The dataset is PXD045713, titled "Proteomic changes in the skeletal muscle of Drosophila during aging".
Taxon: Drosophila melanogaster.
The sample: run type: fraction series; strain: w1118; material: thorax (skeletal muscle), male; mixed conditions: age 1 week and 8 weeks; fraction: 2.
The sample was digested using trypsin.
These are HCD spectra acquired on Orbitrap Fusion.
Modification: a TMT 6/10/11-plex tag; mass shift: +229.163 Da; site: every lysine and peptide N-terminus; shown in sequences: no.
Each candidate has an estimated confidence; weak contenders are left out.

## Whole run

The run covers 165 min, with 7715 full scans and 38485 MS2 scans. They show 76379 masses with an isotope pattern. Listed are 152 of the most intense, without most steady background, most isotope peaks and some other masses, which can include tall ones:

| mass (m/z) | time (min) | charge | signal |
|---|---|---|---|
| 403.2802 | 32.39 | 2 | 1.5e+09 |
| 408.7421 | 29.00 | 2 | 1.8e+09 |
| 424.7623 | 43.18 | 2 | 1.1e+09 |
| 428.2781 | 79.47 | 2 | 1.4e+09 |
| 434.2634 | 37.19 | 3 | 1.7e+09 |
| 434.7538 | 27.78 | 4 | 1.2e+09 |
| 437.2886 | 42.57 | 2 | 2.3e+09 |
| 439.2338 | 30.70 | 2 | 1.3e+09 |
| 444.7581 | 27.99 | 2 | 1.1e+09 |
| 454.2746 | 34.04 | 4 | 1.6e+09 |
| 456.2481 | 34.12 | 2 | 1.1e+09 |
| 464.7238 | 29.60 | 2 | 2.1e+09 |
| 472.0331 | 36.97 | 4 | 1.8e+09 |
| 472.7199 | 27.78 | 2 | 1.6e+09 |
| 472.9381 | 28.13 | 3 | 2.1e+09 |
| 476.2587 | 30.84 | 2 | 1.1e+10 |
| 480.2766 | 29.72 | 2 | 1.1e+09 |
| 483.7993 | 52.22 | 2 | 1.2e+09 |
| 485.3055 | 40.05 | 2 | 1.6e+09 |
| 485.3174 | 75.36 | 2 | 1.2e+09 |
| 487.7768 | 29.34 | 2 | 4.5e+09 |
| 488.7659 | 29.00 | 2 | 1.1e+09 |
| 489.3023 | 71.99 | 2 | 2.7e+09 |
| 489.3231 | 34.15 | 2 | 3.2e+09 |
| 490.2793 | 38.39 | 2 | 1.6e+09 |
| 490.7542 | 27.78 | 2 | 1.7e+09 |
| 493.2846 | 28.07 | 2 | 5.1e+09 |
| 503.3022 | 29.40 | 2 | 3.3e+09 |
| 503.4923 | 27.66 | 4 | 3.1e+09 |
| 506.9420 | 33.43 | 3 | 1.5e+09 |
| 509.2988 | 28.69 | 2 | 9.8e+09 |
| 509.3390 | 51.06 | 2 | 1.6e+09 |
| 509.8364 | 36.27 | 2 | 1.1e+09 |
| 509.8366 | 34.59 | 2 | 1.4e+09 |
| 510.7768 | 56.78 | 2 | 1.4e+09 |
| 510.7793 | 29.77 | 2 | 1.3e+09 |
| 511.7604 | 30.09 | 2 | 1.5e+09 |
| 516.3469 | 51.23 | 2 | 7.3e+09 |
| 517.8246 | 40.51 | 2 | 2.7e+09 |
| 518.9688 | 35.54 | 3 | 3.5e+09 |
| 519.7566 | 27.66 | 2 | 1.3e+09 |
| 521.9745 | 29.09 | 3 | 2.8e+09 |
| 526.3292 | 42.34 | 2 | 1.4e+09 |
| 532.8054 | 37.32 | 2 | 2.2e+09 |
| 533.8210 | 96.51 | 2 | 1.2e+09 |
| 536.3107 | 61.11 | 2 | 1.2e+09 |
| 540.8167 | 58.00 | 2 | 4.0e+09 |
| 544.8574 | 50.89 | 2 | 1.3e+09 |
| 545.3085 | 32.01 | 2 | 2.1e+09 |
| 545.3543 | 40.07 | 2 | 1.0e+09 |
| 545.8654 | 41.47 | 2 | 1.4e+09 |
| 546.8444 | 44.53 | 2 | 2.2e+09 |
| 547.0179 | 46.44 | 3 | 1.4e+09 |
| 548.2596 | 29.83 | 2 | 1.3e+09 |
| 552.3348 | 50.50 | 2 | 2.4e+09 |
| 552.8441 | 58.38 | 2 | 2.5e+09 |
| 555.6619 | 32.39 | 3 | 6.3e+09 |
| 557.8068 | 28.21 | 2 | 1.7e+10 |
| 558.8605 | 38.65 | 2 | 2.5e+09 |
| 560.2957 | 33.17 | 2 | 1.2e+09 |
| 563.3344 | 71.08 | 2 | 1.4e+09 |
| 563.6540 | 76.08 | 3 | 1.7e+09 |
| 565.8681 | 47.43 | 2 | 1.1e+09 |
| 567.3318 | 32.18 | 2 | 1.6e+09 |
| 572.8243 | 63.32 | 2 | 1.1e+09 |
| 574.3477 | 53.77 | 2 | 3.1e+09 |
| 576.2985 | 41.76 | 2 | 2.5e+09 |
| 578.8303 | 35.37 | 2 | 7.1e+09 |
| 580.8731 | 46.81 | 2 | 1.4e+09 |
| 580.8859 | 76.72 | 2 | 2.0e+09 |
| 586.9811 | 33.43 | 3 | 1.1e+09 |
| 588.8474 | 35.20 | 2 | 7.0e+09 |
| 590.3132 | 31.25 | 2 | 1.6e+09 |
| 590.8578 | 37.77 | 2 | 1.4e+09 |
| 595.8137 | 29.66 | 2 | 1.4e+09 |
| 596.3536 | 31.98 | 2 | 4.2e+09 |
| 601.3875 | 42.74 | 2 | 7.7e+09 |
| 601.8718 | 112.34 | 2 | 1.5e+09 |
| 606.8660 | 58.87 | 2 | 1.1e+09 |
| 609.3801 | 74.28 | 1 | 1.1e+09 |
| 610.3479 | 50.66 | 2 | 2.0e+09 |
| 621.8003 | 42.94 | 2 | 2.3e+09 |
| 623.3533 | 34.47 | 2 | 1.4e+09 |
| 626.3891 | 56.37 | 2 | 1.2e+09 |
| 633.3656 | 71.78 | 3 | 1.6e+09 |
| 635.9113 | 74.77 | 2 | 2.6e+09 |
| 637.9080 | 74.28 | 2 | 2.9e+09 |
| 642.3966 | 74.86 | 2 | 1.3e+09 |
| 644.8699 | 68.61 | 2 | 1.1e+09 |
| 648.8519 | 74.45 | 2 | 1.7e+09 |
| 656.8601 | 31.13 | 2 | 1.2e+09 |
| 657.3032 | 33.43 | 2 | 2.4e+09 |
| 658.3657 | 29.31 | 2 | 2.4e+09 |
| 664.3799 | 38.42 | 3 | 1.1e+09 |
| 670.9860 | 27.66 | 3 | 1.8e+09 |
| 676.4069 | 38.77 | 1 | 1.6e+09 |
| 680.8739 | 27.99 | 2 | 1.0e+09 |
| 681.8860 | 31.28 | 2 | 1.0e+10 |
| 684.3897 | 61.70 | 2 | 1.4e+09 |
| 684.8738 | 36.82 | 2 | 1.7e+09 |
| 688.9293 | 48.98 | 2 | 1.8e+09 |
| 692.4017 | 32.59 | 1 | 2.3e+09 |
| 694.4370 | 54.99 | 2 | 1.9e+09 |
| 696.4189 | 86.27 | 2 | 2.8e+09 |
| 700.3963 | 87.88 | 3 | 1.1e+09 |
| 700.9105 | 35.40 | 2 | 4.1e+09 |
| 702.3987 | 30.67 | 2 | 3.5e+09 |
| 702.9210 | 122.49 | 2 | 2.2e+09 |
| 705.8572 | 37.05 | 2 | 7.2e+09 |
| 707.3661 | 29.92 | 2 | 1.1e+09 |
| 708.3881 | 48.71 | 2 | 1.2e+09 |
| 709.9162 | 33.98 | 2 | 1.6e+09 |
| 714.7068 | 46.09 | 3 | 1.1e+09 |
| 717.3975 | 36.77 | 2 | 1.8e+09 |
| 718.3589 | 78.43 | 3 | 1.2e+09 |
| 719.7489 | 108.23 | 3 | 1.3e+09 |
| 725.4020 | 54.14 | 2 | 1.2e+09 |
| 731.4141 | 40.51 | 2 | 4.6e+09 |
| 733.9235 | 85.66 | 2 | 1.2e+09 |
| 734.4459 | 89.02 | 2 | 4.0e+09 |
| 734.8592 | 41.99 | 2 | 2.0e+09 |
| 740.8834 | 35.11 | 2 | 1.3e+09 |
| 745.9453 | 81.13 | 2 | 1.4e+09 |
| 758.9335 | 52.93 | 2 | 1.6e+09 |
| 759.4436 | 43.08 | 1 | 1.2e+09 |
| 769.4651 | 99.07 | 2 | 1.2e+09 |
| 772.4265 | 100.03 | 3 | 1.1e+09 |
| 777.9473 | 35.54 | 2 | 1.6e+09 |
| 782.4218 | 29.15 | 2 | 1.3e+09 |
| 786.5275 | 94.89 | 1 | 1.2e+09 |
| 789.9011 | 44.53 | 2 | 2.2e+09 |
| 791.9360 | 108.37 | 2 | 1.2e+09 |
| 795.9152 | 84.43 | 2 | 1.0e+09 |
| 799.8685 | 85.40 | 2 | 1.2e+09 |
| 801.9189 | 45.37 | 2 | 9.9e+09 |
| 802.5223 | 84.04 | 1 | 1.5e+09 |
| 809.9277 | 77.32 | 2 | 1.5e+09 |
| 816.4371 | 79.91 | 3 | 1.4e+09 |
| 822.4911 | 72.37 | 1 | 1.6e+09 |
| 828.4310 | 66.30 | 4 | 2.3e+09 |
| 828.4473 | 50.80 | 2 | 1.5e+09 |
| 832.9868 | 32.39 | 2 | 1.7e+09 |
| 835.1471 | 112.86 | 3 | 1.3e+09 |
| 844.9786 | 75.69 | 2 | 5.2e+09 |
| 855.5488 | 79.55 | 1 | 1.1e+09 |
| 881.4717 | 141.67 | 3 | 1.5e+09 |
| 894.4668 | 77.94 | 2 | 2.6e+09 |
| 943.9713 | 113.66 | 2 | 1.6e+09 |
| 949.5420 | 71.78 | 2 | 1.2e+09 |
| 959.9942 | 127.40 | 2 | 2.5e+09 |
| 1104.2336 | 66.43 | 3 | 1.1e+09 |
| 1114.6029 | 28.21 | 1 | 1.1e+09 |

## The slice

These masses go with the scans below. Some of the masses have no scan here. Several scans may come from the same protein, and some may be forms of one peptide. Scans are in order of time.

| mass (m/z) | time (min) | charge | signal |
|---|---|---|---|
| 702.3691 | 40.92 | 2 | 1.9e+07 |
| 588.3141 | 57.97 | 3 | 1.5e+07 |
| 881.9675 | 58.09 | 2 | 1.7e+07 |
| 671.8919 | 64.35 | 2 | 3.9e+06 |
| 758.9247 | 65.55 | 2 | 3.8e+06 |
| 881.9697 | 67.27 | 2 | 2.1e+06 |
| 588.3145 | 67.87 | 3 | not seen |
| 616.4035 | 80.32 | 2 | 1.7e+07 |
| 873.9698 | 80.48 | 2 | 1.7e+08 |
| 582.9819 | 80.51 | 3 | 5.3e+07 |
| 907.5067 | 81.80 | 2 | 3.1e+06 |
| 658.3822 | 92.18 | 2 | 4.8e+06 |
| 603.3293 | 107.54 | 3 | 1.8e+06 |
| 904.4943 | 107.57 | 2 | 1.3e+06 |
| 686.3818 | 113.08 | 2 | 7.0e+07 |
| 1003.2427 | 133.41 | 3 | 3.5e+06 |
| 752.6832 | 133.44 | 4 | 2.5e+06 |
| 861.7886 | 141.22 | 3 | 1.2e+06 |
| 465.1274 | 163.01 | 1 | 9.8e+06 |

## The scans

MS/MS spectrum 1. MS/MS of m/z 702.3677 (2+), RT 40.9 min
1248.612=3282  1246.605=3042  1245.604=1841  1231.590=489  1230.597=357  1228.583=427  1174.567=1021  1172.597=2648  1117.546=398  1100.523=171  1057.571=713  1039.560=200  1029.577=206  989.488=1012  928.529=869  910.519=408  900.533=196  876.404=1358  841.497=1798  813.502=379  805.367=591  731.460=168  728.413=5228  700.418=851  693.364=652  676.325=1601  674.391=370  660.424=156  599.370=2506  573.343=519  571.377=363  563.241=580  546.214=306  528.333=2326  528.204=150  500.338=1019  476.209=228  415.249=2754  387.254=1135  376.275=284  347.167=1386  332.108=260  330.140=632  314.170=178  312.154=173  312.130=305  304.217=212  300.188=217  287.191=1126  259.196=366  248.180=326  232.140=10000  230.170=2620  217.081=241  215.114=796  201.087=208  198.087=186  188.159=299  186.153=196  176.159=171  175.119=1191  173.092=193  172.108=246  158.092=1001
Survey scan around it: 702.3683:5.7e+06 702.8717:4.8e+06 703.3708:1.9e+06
Assigned peaks: y1 +R = 175.119 | y2 +G = 232.140 | y3 +D = 347.167 | y4 +E = 476.209 | y5 +S = 563.241 | y6 +L = 676.325 | y7 +E = 805.367 | y8 +A = 876.404 | y9 +L = 989.488 | y10 +Q = 1117.546 | b1 +G = 287.191 | b2 +Q = 415.249 | b3 +L = 528.333 | b4 +A = 599.370 | b5 +E = 728.413 | b6 +L = 841.497 | b7 +S = 928.529 | b8 +E = 1057.571 | b9 +D = 1172.597 | y1-NH3 = 158.092 | y2-NH3 = 215.114 | y3-NH3 = 330.140 | y5-NH3 = 546.214 | y10-NH3 = 1100.523 | b7-H2O = 910.519 | b8-H2O = 1039.560 | a1 = 259.196 | a2 = 387.254 | a3 = 500.338 | a4 = 571.377 | a5 = 700.418 | a6 = 813.502 | a7 = 900.533 | a8 = 1029.577 | parent-H2O^2 = 693.364 | internal-AE-CO = 173.092 | internal-AE = 201.087 | internal-SE = 217.081 | internal-LAE = 314.170 | internal-SED = 332.108 | tag ion = 230.170
Best hit: GQLAELSEDGR [almost certain, 99%]
Source protein: LD45836p (Vps37B, Q9VN88)

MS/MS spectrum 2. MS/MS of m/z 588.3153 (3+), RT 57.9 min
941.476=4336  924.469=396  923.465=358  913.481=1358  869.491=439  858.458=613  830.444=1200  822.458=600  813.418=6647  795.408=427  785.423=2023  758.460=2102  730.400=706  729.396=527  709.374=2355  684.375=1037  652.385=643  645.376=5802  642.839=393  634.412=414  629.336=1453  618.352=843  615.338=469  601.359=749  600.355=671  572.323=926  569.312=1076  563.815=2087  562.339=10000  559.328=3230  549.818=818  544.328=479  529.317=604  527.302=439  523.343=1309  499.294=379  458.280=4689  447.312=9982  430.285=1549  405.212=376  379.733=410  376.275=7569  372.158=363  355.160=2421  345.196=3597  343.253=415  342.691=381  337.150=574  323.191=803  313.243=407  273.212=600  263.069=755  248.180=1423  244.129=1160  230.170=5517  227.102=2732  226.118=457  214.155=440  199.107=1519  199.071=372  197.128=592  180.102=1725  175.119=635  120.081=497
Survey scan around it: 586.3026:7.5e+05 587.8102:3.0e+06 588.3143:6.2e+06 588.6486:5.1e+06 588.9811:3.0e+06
Assigned peaks: y1 +K = 376.275 | y2 +A = 447.312 | y3 +D = 562.339 | y4 +M(ox) = 709.374 | y5 +L = 822.458 | b1 +D = 345.196 | b2 +L = 458.280 | b4 +EP = 684.375 | b5 +E = 813.418 | b6 +Q = 941.476 | y3-H2O = 544.328 | y4-CH4SO = 645.376 | y5-CH4SO = 758.460 | b3-H2O = 569.312 | b5-H2O = 795.408 | b6-H2O = 923.465 | a2 = 430.285 | a3 = 559.328 | a5 = 785.423 | a6 = 913.481 | internal-EP-CO = 199.107 | internal-EP = 227.102 | internal-M(ox)D = 263.069 | internal-PEQ-H2O = 337.150 | internal-PEQ = 355.160 | tag ion = 230.170 | b6-H2O+i = 924.469
Best hit: DLEPEQLM(ox)DAK [almost certain, 99%]
Source protein: LD30122p (Vap33, Q9W4N8)

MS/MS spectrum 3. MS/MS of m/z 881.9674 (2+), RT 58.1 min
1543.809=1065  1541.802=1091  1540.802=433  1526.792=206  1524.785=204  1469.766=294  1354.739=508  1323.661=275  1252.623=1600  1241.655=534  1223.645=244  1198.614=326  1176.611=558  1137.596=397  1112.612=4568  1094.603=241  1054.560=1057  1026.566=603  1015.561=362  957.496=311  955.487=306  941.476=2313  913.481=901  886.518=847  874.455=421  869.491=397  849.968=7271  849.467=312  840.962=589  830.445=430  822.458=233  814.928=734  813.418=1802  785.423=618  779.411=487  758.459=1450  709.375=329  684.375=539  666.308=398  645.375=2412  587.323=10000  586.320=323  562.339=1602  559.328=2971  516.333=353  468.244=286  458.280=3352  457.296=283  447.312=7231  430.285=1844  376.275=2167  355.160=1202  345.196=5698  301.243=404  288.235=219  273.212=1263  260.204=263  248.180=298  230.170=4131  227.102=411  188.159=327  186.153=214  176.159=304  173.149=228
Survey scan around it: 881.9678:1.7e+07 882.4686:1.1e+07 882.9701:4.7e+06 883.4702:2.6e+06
The same neutral mass as scan 2, at another charge and at about the same time. The peaks in common include that scan's b4, b5, b6, y1, y2, y3, y4 and y5.
Assigned peaks: y1 +K = 376.275 | y2 +A = 447.312 | y3 +D = 562.339 | y4 +M(ox) = 709.375 | y5 +L = 822.458 | y8 +PEQ = 1176.611 | b1 +D = 345.196 | b2 +L = 458.280 | b3 +E = 587.323 | b4 +P = 684.375 | b5 +E = 813.418 | b6 +Q = 941.476 | b7 +L = 1054.560 | y4-CH4SO = 645.375 | y5-CH4SO = 758.459 | y6-CH4SO = 886.518 | y7-CH4SO = 1015.561 | y8-CH4SO = 1112.612 | y9-CH4SO = 1241.655 | y10-CH4SO = 1354.739 | b8-CH4SO = 1137.596 | b9-CH4SO = 1252.623 | b10-CH4SO = 1323.661 | a2 = 430.285 | a3 = 559.328 | a5 = 785.423 | a6 = 913.481 | a7 = 1026.566 | parent-CH4SO^2 = 849.968 | internal-EP = 227.102 | internal-PEQ = 355.160 | internal-PEQL = 468.244 | tag ion = 230.170
Best hit: DLEPEQLM(ox)DAK [almost certain, 99%]
Source protein: LD30122p (Vap33, Q9W4N8)

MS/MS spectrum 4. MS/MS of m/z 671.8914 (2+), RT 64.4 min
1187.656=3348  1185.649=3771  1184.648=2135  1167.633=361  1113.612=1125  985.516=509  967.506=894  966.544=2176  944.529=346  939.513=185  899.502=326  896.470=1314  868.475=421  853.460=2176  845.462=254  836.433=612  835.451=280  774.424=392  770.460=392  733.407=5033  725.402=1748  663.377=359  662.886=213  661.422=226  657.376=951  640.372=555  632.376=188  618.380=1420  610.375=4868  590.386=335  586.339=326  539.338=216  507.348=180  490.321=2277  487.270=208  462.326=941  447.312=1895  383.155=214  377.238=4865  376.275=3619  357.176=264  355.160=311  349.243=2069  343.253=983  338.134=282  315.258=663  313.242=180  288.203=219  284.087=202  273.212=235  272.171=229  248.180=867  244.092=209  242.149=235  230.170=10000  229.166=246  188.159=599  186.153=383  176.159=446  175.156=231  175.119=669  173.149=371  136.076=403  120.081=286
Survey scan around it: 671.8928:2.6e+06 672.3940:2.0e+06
Assigned peaks: y1 +K = 376.275 | y2 +A = 447.312 | y3 +Y = 610.375 | y4 +D = 725.402 | y5 +Q = 853.460 | y6 +I = 966.544 | b1 +F = 377.238 | b2 +I = 490.321 | b3 +Q = 618.380 | b4 +D = 733.407 | b5 +Y = 896.470 | b6 +A = 967.506 | y5-H2O = 835.451 | y5-NH3 = 836.433 | a1 = 349.243 | a2 = 462.326 | a3 = 590.386 | a5 = 868.475 | a6 = 939.513 | parent-H2O^2 = 662.886 | parent-NH3^2 = 663.377 | internal-IQ = 242.149 | internal-QD = 244.092 | internal-IQD = 357.176 | immonium F = 120.081 | immonium Y = 136.076 | tag ion = 230.170
Best hit: FIQDYAK [almost certain, 99%]
Source protein: Retrovirus-related Pol polyprotein from transposon opus (pol, Q8I7P9)

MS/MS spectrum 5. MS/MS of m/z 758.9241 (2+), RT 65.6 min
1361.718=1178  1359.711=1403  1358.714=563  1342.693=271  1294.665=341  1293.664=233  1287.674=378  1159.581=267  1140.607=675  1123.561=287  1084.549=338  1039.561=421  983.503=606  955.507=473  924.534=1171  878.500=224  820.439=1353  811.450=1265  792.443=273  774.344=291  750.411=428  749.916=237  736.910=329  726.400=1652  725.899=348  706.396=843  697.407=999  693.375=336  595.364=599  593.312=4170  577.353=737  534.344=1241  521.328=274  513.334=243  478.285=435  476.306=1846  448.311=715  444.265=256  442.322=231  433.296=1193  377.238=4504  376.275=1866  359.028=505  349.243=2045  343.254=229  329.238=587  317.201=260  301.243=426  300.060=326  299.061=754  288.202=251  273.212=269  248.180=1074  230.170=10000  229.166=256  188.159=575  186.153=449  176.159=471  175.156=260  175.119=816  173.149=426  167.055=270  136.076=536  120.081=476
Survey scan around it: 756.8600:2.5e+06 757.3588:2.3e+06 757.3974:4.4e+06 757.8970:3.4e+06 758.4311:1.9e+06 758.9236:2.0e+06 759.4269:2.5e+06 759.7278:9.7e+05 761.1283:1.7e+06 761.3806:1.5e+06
Assigned peaks: y1 +K = 376.275 | y2 +G = 433.296 | y3 +T = 534.344 | y4 +Y = 697.407 | y5 +N = 811.450 | y6 +I = 924.534 | y7 +D = 1039.561 | y8 +T = 1140.607 | b1 +F = 377.238 | b2 +T = 478.285 | b3 +D = 593.312 | b4 +I = 706.396 | b5 +N = 820.439 | b6 +Y = 983.503 | b7 +T = 1084.549 | b8-H2O = 1123.561 | a1 = 349.243 | a5 = 792.443 | a6 = 955.507 | parent-H2O^2 = 749.916 | parent-NH3^2 = 750.411 | immonium F = 120.081 | immonium Y = 136.076 | tag ion = 230.170
Best hit: FTDINYTGK [almost certain, 99%]
Source protein: NADH-ubiquinone oxidoreductase 75 kDa subunit, mitochondrial (ND-75, Q94511)

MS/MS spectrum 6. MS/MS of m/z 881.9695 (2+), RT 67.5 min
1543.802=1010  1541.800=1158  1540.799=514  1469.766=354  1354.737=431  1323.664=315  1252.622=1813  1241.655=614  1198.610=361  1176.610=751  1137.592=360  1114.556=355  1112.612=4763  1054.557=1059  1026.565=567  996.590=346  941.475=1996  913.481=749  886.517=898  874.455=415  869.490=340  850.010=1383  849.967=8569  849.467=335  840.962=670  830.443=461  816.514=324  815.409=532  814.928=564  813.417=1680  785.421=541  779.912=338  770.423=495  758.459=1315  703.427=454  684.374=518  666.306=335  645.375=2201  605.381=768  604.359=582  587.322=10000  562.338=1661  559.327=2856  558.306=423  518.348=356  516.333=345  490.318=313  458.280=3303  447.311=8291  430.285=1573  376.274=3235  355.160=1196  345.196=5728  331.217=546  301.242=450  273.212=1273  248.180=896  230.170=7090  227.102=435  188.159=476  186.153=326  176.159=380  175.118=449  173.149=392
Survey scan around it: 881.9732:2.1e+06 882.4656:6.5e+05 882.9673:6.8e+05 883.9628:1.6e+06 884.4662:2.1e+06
Same neutral mass as scan 2, at another charge, but 10 min later. The peaks in common include that scan's b1, b2, b4, b5, b6, y1, y2 and y3.
Assigned peaks: y1 +K = 376.274 | y2 +A = 447.311 | y3 +D = 562.338 | y8 = 1176.610 | b1 +D = 345.196 | b2 +L = 458.280 | b3 +E = 587.322 | b4 +P = 684.374 | b5 +E = 813.417 | b6 +Q = 941.475 | b7 +L = 1054.557 | y4-CH4SO = 645.375 | y5-CH4SO = 758.459 | y6-CH4SO = 886.517 | y8-CH4SO = 1112.612 | y9-CH4SO = 1241.655 | y10-CH4SO = 1354.737 | b8-CH4SO = 1137.592 | b9-CH4SO = 1252.622 | b10-CH4SO = 1323.664 | a2 = 430.285 | a3 = 559.327 | a5 = 785.421 | a6 = 913.481 | a7 = 1026.565 | parent-CH4SO^2 = 849.967 | internal-EP = 227.102 | internal-PEQ = 355.160 | tag ion = 230.170
Best hit: DLEPEQLM(ox)DAK [almost certain, 99%]
Source protein: LD30122p (Vap33, Q9W4N8)

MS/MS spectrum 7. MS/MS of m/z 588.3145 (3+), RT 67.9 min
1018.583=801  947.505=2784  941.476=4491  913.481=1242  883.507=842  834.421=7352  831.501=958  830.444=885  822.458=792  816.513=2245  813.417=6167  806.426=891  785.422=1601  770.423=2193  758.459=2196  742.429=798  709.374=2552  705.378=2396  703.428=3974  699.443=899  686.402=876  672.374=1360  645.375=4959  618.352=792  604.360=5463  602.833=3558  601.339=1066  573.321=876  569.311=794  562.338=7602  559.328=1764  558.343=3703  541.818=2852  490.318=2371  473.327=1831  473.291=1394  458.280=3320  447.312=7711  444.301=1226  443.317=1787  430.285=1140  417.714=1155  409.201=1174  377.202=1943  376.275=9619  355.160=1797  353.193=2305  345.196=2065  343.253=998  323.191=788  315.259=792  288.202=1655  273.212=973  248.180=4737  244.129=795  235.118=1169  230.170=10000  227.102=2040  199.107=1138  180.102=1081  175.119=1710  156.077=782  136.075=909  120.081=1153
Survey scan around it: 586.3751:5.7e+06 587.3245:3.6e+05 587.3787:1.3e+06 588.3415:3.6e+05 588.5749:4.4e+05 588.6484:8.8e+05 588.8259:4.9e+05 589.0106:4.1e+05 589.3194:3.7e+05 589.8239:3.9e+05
The same neutral mass as scan 3, in a different charge state, but 10 min later. Recurring here: scan 3's b2, b5, b6, y1, y2, y3, y4 and y5.
Assigned peaks: y1 +K = 376.275 | y2 +A = 447.312 | y3 +D = 562.338 | y4 +M(ox) = 709.374 | y5 +L = 822.458 | b1 +D = 345.196 | b2 +L = 458.280 | b5 +EPE = 813.417 | b6 +Q = 941.476 | y4-CH4SO = 645.375 | y5-CH4SO = 758.459 | b3-H2O = 569.311 | a2 = 430.285 | a3 = 559.328 | a5 = 785.422 | a6 = 913.481 | internal-PEQ = 355.160 | tag ion = 230.170
Best hit: DLEPEQLM(ox)DAK [almost certain, 99%]
Source protein: LD30122p (Vap33, Q9W4N8)

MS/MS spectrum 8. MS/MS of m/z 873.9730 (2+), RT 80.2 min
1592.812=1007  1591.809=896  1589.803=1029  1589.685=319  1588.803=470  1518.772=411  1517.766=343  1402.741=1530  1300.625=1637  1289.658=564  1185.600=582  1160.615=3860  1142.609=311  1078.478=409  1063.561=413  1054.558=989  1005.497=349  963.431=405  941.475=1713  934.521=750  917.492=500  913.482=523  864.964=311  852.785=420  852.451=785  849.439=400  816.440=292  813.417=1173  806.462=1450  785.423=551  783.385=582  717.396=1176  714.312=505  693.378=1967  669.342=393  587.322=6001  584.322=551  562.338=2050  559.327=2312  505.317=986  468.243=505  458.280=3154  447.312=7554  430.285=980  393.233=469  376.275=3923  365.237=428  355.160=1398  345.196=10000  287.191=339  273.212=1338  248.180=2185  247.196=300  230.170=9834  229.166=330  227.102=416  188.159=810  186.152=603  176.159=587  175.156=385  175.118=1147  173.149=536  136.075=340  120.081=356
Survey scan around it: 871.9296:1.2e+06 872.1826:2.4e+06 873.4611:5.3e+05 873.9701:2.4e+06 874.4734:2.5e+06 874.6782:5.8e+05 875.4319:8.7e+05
Relative to scan 3, the neutral mass is about 15.99 Da lighter. Shared peaks include that scan's b2, b3, b5, b6, b7, y1, y2 and y3. Shifted by that mass: that scan's y4 to 693.378, y5 to 806.462, y8 to 1160.615.
Assigned peaks: y1 +K = 376.275 | y2 +A = 447.312 | y3 +D = 562.338 | y4 +M = 693.378 | y5 +L = 806.462 | y6 +Q = 934.521 | y7 +E = 1063.561 | y8 +P = 1160.615 | y9 +E = 1289.658 | y10 +L = 1402.741 | b1 +D = 345.196 | b2 +L = 458.280 | b3 +E = 587.322 | b5 +PE = 813.417 | b6 +Q = 941.475 | b7 +L = 1054.558 | b8 +M = 1185.600 | b9 +D = 1300.625 | y6-NH3 = 917.492 | y8-H2O = 1142.609 | a2 = 430.285 | a3 = 559.327 | a5 = 785.423 | a6 = 913.482 | parent-H2O^2 = 864.964 | internal-EP = 227.102 | internal-PEQ = 355.160 | internal-PEQL = 468.243 | internal-PEQLMD = 714.312 | tag ion = 230.170
Best hit: DLEPEQLMDAK [almost certain, 99%]
Source protein: LD30122p (Vap33, Q9W4N8)

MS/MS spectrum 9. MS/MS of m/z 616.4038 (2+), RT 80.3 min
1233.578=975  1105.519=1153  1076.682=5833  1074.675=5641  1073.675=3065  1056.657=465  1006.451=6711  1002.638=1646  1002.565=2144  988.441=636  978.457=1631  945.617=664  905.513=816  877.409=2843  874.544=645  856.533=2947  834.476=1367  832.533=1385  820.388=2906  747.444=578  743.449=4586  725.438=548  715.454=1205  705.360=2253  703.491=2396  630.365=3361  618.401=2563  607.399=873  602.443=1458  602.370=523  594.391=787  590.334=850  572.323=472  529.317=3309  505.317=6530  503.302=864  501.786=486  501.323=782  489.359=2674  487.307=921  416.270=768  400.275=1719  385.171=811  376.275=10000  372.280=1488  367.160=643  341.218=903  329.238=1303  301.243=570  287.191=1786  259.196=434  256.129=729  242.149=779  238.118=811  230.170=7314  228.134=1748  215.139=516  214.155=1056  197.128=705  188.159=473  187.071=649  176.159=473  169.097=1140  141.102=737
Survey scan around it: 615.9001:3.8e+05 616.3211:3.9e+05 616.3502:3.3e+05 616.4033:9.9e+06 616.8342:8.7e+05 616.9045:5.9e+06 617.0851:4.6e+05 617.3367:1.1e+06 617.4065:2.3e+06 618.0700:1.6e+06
Assigned peaks: y1 +K = 376.275 | y2 +I = 489.359 | y3 +L = 602.443 | y4 +T = 703.491 | y5 +E = 832.533 | y6 +L = 945.617 | b1 +G = 287.191 | b2 +L = 400.275 | b3 +E = 529.317 | b4 +T = 630.365 | b5 +L = 743.449 | b6 +I = 856.533 | b5-H2O = 725.438 | a1 = 259.196 | a2 = 372.280 | a3 = 501.323 | a4 = 602.370 | a5 = 715.454 | parent-H2O^2 = 607.399 | tag ion = 230.170
Best hit: GLETLIK [almost certain, 99%]
Source protein: Golgi complex-localized glycoprotein 1, isoform B (Glg1, M9PIG4)

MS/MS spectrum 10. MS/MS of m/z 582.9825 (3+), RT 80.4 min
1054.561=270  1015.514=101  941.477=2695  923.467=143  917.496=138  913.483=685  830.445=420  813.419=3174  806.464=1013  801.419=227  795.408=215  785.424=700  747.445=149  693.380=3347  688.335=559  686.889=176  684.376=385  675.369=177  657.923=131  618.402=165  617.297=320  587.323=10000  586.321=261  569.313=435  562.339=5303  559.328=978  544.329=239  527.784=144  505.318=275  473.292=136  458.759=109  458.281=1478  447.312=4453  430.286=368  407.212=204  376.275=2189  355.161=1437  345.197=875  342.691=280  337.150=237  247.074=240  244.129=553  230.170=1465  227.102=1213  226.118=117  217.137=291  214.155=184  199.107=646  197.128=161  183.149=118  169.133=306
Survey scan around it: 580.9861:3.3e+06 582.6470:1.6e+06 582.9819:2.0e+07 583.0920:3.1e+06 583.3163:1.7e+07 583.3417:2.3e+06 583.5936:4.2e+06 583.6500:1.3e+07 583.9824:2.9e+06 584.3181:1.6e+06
Same neutral mass as scan 8, at another charge and at about the same time. Shared peaks include that scan's b5, b6, b7, y1, y2, y3, y4 and y5.
Assigned peaks: y1 +K = 376.275 | y2 +A = 447.312 | y3 +D = 562.339 | y4 +M = 693.380 | y5 +L = 806.464 | b1 +D = 345.197 | b2 +L = 458.281 | b3 +E = 587.323 | b4 +P = 684.376 | b5 +E = 813.419 | b6 +Q = 941.477 | b7 +L = 1054.561 | y3-H2O = 544.329 | y4-H2O = 675.369 | y6-NH3 = 917.496 | y6-H2O^2 = 458.759 | b3-H2O = 569.313 | b5-H2O = 795.408 | b6-H2O = 923.467 | a2 = 430.286 | a3 = 559.328 | a5 = 785.424 | a6 = 913.483 | internal-EP-CO = 199.107 | internal-EP = 227.102 | internal-MD = 247.074 | internal-PEQ-H2O = 337.150 | internal-PEQ = 355.161 | tag ion = 230.170
Best hit: DLEPEQLMDAK [almost certain, 99%]
Source protein: LD30122p (Vap33, Q9W4N8)

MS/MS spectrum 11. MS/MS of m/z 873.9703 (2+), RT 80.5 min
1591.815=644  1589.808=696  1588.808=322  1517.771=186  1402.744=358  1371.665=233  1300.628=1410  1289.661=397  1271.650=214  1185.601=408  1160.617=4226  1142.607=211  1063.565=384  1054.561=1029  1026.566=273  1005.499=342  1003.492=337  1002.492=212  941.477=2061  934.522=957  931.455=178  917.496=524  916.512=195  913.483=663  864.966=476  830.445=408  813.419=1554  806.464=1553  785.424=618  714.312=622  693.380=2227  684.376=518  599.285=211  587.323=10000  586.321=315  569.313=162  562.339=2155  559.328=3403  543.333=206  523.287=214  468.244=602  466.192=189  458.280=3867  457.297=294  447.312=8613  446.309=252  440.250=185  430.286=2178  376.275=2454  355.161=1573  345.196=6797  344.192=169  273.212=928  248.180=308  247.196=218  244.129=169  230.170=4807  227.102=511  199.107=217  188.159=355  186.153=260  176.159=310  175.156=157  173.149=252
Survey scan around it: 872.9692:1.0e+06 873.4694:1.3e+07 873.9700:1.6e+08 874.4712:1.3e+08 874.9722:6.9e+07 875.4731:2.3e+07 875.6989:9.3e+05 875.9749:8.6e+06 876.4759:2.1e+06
Same neutral mass as scan 10, at another charge and at about the same time. Recurring here: scan 10's b5, b6, b7, y1, y2, y3, y4 and y5.
Assigned peaks: y1 +K = 376.275 | y2 +A = 447.312 | y3 +D = 562.339 | y4 +M = 693.380 | y5 +L = 806.464 | y6 +Q = 934.522 | y7 +E = 1063.565 | y8 +P = 1160.617 | y9 +E = 1289.661 | y10 +L = 1402.744 | b1 +D = 345.196 | b2 +L = 458.280 | b3 +E = 587.323 | b4 +P = 684.376 | b5 +E = 813.419 | b6 +Q = 941.477 | b7 +L = 1054.561 | b8 +M = 1185.601 | b9 +D = 1300.628 | b10 +A = 1371.665 | y6-H2O = 916.512 | y6-NH3 = 917.496 | y8-H2O = 1142.607 | y9-H2O = 1271.650 | b3-H2O = 569.313 | a2 = 430.286 | a3 = 559.328 | a5 = 785.424 | a6 = 913.483 | a7 = 1026.566 | parent-H2O^2 = 864.966 | internal-EP-CO = 199.107 | internal-EP = 227.102 | internal-PEQ = 355.161 | internal-PEQL = 468.244 | internal-PEQLM = 599.285 | internal-PEQLMD = 714.312 | tag ion = 230.170
Best hit: DLEPEQLMDAK [almost certain, 99%]
Source protein: LD30122p (Vap33, Q9W4N8)

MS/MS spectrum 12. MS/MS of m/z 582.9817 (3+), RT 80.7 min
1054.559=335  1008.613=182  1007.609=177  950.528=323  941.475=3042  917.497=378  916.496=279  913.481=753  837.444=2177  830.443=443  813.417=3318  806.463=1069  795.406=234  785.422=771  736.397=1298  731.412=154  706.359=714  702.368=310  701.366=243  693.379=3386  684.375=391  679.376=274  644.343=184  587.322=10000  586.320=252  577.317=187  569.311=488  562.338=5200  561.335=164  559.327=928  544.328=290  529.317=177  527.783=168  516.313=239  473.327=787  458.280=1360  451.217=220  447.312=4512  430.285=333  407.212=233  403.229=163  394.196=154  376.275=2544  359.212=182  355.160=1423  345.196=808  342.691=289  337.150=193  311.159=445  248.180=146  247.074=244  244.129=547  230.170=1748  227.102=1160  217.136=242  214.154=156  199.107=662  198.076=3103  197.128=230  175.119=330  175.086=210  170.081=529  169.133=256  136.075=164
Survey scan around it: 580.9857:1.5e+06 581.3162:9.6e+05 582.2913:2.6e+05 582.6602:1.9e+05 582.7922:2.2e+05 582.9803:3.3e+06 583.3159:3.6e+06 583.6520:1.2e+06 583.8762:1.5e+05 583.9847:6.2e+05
The same precursor as scan 10 and at about the same time. Recurring here: scan 10's b5, b6, b7, y1, y2, y3, y4 and y5.
Assigned peaks: y1 +K = 376.275 | y2 +A = 447.312 | y3 +D = 562.338 | y4 +M = 693.379 | y5 +L = 806.463 | b1 +D = 345.196 | b2 +L = 458.280 | b3 +E = 587.322 | b4 +P = 684.375 | b5 +E = 813.417 | b6 +Q = 941.475 | b7 +L = 1054.559 | y3-H2O = 544.328 | y6-NH3 = 917.497 | b3-H2O = 569.311 | b5-H2O = 795.406 | a2 = 430.285 | a3 = 559.327 | a5 = 785.422 | a6 = 913.481 | internal-EP-CO = 199.107 | internal-EP = 227.102 | internal-MD = 247.074 | internal-PEQ-H2O = 337.150 | internal-PEQ = 355.160 | tag ion = 230.170
Best hit: DLEPEQLMDAK [almost certain, 99%]
Source protein: LD30122p (Vap33, Q9W4N8)

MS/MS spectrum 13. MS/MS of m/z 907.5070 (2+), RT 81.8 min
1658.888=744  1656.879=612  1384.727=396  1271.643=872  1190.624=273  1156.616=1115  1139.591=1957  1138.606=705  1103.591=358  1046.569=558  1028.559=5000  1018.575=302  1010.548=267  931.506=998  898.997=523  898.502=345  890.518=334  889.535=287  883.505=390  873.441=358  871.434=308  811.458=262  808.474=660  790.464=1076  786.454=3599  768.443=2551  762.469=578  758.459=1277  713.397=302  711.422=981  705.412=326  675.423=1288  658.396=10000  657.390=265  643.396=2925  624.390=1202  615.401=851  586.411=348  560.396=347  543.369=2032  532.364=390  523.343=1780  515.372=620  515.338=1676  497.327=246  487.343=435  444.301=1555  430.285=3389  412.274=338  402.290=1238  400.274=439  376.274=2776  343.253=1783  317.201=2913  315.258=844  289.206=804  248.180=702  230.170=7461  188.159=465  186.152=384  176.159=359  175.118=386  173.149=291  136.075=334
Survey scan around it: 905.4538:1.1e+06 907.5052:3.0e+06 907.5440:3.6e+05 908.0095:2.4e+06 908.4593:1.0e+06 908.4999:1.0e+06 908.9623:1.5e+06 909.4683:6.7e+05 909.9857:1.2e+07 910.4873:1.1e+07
Assigned peaks: y1 +K = 376.274 | y2 +F = 523.343 | y3 +T = 624.390 | y4 +S = 711.422 | y5 +G = 768.443 | y6 +Y = 931.506 | y7 +P = 1028.559 | y8 +Q = 1156.616 | y9 +D = 1271.643 | y10 +L = 1384.727 | b1 +S = 317.201 | b2 +L = 430.285 | b3 +L = 543.369 | b4 +D = 658.396 | b5 +Q = 786.454 | b6 +P = 883.505 | b7 +Y = 1046.569 | b8 +G = 1103.591 | b9 +S = 1190.624 | y7-H2O = 1010.548 | y8-H2O = 1138.606 | y8-NH3 = 1139.591 | b2-H2O = 412.274 | a1 = 289.206 | a2 = 402.290 | a3 = 515.372 | a5 = 758.459 | a7 = 1018.575 | parent-H2O^2 = 898.502 | parent-NH3^2 = 898.997 | immonium Y = 136.075 | tag ion = 230.170
Best hit: SLLDQPYGSTFK [almost certain, 99%]
Source protein: tRNA (adenine(58)-N(1))-methyltransferase non-catalytic subunit TRM6 (Trmt6, Q8MS69)

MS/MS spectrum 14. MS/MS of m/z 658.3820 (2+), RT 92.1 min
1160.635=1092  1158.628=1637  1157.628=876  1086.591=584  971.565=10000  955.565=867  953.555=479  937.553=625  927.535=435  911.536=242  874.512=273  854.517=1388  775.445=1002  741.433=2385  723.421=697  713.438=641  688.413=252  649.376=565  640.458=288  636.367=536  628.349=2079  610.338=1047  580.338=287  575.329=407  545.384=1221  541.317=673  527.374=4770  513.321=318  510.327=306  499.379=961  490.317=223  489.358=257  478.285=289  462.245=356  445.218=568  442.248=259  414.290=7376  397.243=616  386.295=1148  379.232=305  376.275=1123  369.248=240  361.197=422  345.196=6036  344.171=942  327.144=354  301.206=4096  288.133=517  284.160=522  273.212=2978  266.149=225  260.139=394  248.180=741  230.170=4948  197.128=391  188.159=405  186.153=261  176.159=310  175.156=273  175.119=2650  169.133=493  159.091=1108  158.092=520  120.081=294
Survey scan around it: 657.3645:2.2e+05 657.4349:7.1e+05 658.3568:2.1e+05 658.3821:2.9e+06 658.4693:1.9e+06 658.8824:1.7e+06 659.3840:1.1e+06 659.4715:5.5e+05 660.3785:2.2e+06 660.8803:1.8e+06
Assigned peaks: y1 +R = 175.119 | y2 +W = 361.197 | y3 +T = 462.245 | y4 +I = 575.329 | y5 +I = 688.413 | y6 +S = 775.445 | y7 +V = 874.512 | y8 +P = 971.565 | b1 +D = 345.196 | b2 +P = 442.248 | b3 +V = 541.317 | b4 +S = 628.349 | b5 +I = 741.433 | b6 +I = 854.517 | b7 +T = 955.565 | y1-NH3 = 158.092 | y2-NH3 = 344.171 | y3-NH3 = 445.218 | y8-H2O = 953.555 | b4-H2O = 610.338 | b5-H2O = 723.421 | b7-H2O = 937.553 | a3 = 513.321 | a5 = 713.438 | parent-H2O^2 = 649.376 | internal-PV-CO = 169.133 | internal-PV = 197.128 | internal-TW-CO = 260.139 | internal-PVS-H2O = 266.149 | internal-PVS = 284.160 | internal-TW = 288.133 | internal-PVSI = 397.243 | internal-PVSII = 510.327 | immonium W = 159.091 | tag ion = 230.170
Best hit: DPVSIITWR [almost certain, 99%]
Source protein: Transmembrane protein 19 (Q6AWL9)

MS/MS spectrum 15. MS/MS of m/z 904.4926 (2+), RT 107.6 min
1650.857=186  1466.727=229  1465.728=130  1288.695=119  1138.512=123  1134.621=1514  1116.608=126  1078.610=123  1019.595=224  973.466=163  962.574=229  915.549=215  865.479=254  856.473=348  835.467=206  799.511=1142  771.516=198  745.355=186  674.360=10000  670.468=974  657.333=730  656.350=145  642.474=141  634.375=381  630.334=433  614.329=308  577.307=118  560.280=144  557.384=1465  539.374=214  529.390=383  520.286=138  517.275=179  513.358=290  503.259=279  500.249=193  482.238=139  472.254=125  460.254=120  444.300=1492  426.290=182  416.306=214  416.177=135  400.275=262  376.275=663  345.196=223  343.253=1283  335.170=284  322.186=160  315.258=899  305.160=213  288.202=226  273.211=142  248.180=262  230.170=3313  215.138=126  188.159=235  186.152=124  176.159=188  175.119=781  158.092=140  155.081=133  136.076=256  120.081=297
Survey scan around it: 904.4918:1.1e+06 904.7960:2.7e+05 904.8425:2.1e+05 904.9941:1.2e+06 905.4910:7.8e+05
Assigned peaks: y1 +R = 175.119 | y2 +F = 322.186 | y4 +PT = 520.286 | y5 +G = 577.307 | y6 +P = 674.360 | y10 = 1138.512 | y13 +TLL = 1465.728 | b1 +L = 343.253 | b2 +T = 444.300 | b3 +L = 557.384 | b4 +L = 670.468 | b5 +E = 799.511 | b6 +Y = 962.574 | b7 +G = 1019.595 | b8 +D = 1134.621 | b10 +PG = 1288.695 | y1-NH3 = 158.092 | y2-NH3 = 305.160 | y4-NH3 = 503.259 | y5-NH3 = 560.280 | y6-H2O = 656.350 | y6-NH3 = 657.333 | b2-H2O = 426.290 | b3-H2O = 539.374 | b8-H2O = 1116.608 | a1 = 315.258 | a2 = 416.306 | a3 = 529.390 | a4 = 642.474 | a5 = 771.516 | internal-PG = 155.081 | internal-TL = 215.138 | internal-PGPTF = 500.249 | immonium F = 120.081 | immonium Y = 136.076 | tag ion = 230.170 | y13+i = 1466.727
Best hit: LTLLEYGDPGPTFR [almost certain, 99%]
Source protein: Coiled-coil domain-containing protein 93 (fidipidine, A1ZAC7)

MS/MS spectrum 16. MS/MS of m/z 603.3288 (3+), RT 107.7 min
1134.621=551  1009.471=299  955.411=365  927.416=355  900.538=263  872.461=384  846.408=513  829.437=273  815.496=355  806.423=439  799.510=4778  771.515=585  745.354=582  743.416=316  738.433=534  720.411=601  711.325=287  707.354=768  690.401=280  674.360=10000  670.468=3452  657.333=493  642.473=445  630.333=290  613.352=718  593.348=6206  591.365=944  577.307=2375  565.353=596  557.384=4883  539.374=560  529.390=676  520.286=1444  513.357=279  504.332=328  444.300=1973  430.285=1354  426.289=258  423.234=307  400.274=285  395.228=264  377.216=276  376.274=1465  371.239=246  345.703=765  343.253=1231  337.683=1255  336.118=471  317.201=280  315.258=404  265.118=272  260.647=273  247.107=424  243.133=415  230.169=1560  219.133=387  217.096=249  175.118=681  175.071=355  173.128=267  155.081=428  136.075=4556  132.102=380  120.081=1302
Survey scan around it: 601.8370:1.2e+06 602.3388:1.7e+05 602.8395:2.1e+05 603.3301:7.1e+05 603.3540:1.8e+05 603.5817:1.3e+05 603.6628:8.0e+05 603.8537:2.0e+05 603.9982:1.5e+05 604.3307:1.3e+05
Same neutral mass as scan 15, in a different charge state and at about the same time. Recurring here: scan 15's b3, b4, b5, b8, y1, y4, y5 and y6.
Assigned peaks: y1 +R = 175.118 | y3 +TF = 423.234 | y4 +P = 520.286 | y4^2 = 260.647 | y5 +G = 577.307 | y6 +P = 674.360 | y6^2 = 337.683 | y8 +GD = 846.408 | y9 +Y = 1009.471 | b1 +L = 343.253 | b2 +T = 444.300 | b3 +L = 557.384 | b4 +L = 670.468 | b5 +E = 799.510 | b8 +YGD = 1134.621 | y6-NH3 = 657.333 | b2-H2O = 426.289 | b3-H2O = 539.374 | a1 = 315.258 | a3 = 529.390 | a4 = 642.473 | a5 = 771.515 | internal-PG = 155.081 | internal-LE = 243.133 | internal-YGD = 336.118 | immonium F = 120.081 | immonium Y = 136.075 | tag ion = 230.169
Best hit: LTLLEYGDPGPTFR [almost certain, 99%]
Source protein: Coiled-coil domain-containing protein 93 (fidipidine, A1ZAC7)

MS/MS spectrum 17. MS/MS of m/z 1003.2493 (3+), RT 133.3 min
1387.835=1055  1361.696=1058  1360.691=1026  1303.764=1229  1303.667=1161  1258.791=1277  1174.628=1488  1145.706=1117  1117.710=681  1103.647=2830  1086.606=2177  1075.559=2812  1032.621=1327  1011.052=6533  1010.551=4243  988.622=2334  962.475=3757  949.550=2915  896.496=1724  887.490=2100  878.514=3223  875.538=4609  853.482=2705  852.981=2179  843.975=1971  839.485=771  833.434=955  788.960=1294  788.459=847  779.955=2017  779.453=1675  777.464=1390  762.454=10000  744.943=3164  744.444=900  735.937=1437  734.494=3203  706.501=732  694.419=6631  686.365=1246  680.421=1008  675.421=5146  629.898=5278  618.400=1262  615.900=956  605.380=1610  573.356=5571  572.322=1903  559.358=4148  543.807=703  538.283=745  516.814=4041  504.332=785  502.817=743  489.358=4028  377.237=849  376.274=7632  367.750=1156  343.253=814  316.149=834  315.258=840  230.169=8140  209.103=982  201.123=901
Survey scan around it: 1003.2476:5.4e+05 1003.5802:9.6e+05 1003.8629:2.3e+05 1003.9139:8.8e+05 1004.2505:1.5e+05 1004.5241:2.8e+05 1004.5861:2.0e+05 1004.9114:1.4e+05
Assigned peaks: y1 +K = 376.274 | y2 +I = 489.358 | y3 +E = 618.400 | y4 +G = 675.421 | y5 +S = 762.454 | y6 +L = 875.538 | y7 +L = 988.622 | y8 +D = 1103.647 | y10 +SL = 1303.764 | b1 +F = 377.237 | b2 +K = 734.494 | b2^2 = 367.750 | b5 +PSN = 1032.621 | b5^2 = 516.814 | b6 +L = 1145.706 | b6^2 = 573.356 | b7 +L = 1258.791 | b7^2 = 629.898 | b8 +E = 1387.835 | b8^2 = 694.419 | b9^2 +T = 744.943 | b10^2 +S = 788.459 | b11^2 +E = 852.981 | b12^2 +S = 896.496 | b14^2 +LD = 1010.551 | y5-H2O = 744.444 | b9-H2O^2 = 735.937 | b10-H2O^2 = 779.453 | b11-H2O^2 = 843.975 | b12-H2O^2 = 887.490 | a2 = 706.501 | a6 = 1117.710 | internal-SL = 201.123 | internal-SLD = 316.149 | tag ion = 230.169 | b10-H2O^2+i = 779.955 | b10^2+i = 788.960 | b11^2+i = 853.482 | b14^2+i = 1011.052
Best hit: FKPSNLLETSESLDLLSGEIK [highly likely, 90%]
Source protein: LD30122p (Vap33, Q9W4N8)

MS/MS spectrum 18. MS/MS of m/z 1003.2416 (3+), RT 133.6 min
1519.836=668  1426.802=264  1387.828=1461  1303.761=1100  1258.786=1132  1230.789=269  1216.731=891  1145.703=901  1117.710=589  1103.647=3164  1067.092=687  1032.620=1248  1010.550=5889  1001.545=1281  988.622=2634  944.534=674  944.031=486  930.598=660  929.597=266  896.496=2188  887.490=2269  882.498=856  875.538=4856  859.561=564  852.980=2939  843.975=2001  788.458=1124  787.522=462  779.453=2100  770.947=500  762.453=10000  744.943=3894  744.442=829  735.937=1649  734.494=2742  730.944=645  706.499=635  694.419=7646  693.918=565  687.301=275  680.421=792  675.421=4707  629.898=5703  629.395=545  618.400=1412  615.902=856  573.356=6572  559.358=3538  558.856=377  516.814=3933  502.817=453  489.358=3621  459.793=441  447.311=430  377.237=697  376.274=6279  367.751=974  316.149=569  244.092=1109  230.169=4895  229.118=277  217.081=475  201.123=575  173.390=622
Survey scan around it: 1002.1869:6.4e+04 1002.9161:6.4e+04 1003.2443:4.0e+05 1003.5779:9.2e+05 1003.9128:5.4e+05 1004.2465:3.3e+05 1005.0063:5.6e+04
The same precursor as scan 17 and at about the same time. Recurring here: that scan's y2, y3, y4, y5, y6, y7, y8 and y10.
Assigned peaks: y1 +K = 376.274 | y2 +I = 489.358 | y3 +E = 618.400 | y4 +G = 675.421 | y5 +S = 762.453 | y6 +L = 875.538 | y7 +L = 988.622 | y8 +D = 1103.647 | y9 +L = 1216.731 | y10 +S = 1303.761 | y12 +SE = 1519.836 | b1 +F = 377.237 | b2 +K = 734.494 | b2^2 = 367.751 | b4^2 +PS = 459.793 | b5 +N = 1032.620 | b5^2 = 516.814 | b6 +L = 1145.703 | b6^2 = 573.356 | b7 +L = 1258.786 | b7^2 = 629.898 | b8 +E = 1387.828 | b8^2 = 694.419 | b9^2 +T = 744.943 | b10^2 +S = 788.458 | b11^2 +E = 852.980 | b12^2 +S = 896.496 | b14^2 +LD = 1010.550 | b15^2 +L = 1067.092 | y5-H2O = 744.442 | b9-H2O^2 = 735.937 | b10-H2O^2 = 779.453 | b11-H2O^2 = 843.975 | b12-H2O^2 = 887.490 | b13-H2O^2 = 944.031 | b14-H2O^2 = 1001.545 | a2 = 706.499 | a6 = 1117.710 | a7 = 1230.789 | internal-SL = 201.123 | internal-SE = 217.081 | internal-LD = 229.118 | internal-SLD = 316.149 | tag ion = 230.169 | b13-H2O^2+i = 944.534
Best hit: FKPSNLLETSESLDLLSGEIK [almost certain, 99%]
Source protein: LD30122p (Vap33, Q9W4N8)

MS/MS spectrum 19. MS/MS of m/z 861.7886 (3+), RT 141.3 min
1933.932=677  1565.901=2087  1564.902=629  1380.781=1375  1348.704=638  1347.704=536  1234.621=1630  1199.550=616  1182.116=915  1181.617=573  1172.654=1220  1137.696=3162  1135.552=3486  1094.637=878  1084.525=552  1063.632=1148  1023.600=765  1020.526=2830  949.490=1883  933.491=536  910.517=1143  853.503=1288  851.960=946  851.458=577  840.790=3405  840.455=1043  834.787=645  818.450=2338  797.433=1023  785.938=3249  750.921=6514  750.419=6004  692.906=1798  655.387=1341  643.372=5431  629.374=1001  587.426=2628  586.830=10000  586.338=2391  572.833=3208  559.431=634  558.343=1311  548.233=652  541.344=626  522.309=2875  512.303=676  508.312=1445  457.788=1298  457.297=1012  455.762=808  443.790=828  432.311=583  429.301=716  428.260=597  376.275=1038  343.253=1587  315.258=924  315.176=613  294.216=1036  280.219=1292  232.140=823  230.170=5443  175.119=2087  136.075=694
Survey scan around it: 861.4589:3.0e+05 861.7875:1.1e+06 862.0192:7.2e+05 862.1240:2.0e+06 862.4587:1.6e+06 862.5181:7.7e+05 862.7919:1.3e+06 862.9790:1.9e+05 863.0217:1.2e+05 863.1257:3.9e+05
Assigned peaks: y1 +R = 175.119 | y2 +G = 232.140 | y9 = 1084.525 | y10 +D = 1199.550 | b1 +K = 587.426 | b1^2 = 294.216 | b4^2 +PTE = 457.788 | b5^2 +E = 522.309 | b6 +E = 1172.654 | b6^2 = 586.830 | b7^2 +L = 643.372 | b8^2 +V = 692.906 | b9^2 +D = 750.419 | b10^2 +A = 785.938 | b11^2 +M = 851.458 | y3-CH4SO = 315.176 | y4-CH4SO = 428.260 | y5-CH4SO = 541.344 | y6-CH4SO = 655.387 | y7-CH4SO = 818.450 | y8-CH4SO = 949.490 | y9-CH4SO = 1020.526 | y10-CH4SO = 1135.552 | y11-CH4SO = 1234.621 | y12-CH4SO = 1347.704 | a1 = 559.431 | parent-CH4SO^3 = 840.455 | immonium Y = 136.075 | tag ion = 230.170 | b9^2+i = 750.921 | b11^2+i = 851.960 | y12-CH4SO+i = 1348.704
Best hit: KPTEEELVDAMYNLLM(ox)GR [highly likely, 90%]; or KPTEEELVDAM(ox)YNLLMGR [less likely, 10%]
The doubt is over which residue is modified.
Source protein: GH11762p (Dmel\CG9512, Q9VY05)

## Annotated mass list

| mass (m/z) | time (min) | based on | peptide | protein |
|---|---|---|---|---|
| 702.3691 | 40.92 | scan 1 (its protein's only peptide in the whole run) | GQLAELSEDGR | Vps37B (rests on one peptide) |
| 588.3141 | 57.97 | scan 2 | DLEPEQLM(ox)DAK | Vap33 |
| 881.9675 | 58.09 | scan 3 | DLEPEQLM(ox)DAK | Vap33 |
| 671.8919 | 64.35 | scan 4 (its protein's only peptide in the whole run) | FIQDYAK | pol (rests on one peptide) |
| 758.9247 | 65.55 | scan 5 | FTDINYTGK | ND-75 |
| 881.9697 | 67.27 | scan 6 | DLEPEQLM(ox)DAK | Vap33 |
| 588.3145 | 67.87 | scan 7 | DLEPEQLM(ox)DAK | Vap33 |
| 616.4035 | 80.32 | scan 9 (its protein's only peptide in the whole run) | GLETLIK | Glg1 (rests on one peptide) |
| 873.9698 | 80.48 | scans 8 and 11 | DLEPEQLMDAK | Vap33 |
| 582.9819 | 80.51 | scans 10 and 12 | DLEPEQLMDAK | Vap33 |
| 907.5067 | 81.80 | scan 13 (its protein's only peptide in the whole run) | SLLDQPYGSTFK | Trmt6 (rests on one peptide) |
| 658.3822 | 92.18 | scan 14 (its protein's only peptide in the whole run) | DPVSIITWR | Transmembrane protein 19 (Q6AWL9) (rests on one peptide) |
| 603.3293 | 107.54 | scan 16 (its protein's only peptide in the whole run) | LTLLEYGDPGPTFR | fidipidine (rests on one peptide) |
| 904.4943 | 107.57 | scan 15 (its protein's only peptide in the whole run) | LTLLEYGDPGPTFR | fidipidine (rests on one peptide) |
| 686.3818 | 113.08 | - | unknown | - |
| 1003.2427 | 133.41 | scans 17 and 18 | FKPSNLLETSESLDLLSGEIK | Vap33 |
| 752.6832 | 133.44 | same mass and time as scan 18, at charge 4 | FKPSNLLETSESLDLLSGEIK | Vap33 |
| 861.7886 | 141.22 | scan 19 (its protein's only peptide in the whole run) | KPTEEELVDAMYNLLM(ox)GR (site uncertain) | GH11762p (Q9VY05) (rests on one peptide) |
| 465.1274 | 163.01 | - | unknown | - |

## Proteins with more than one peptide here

- Scans 2, 3, 6, 7, 8, 10, 11, 12, 17 and 18: 2 peptides of LD30122p (Vap33, Q9W4N8). These scans cover residues 112-122 and 181-201 of its 269 residues.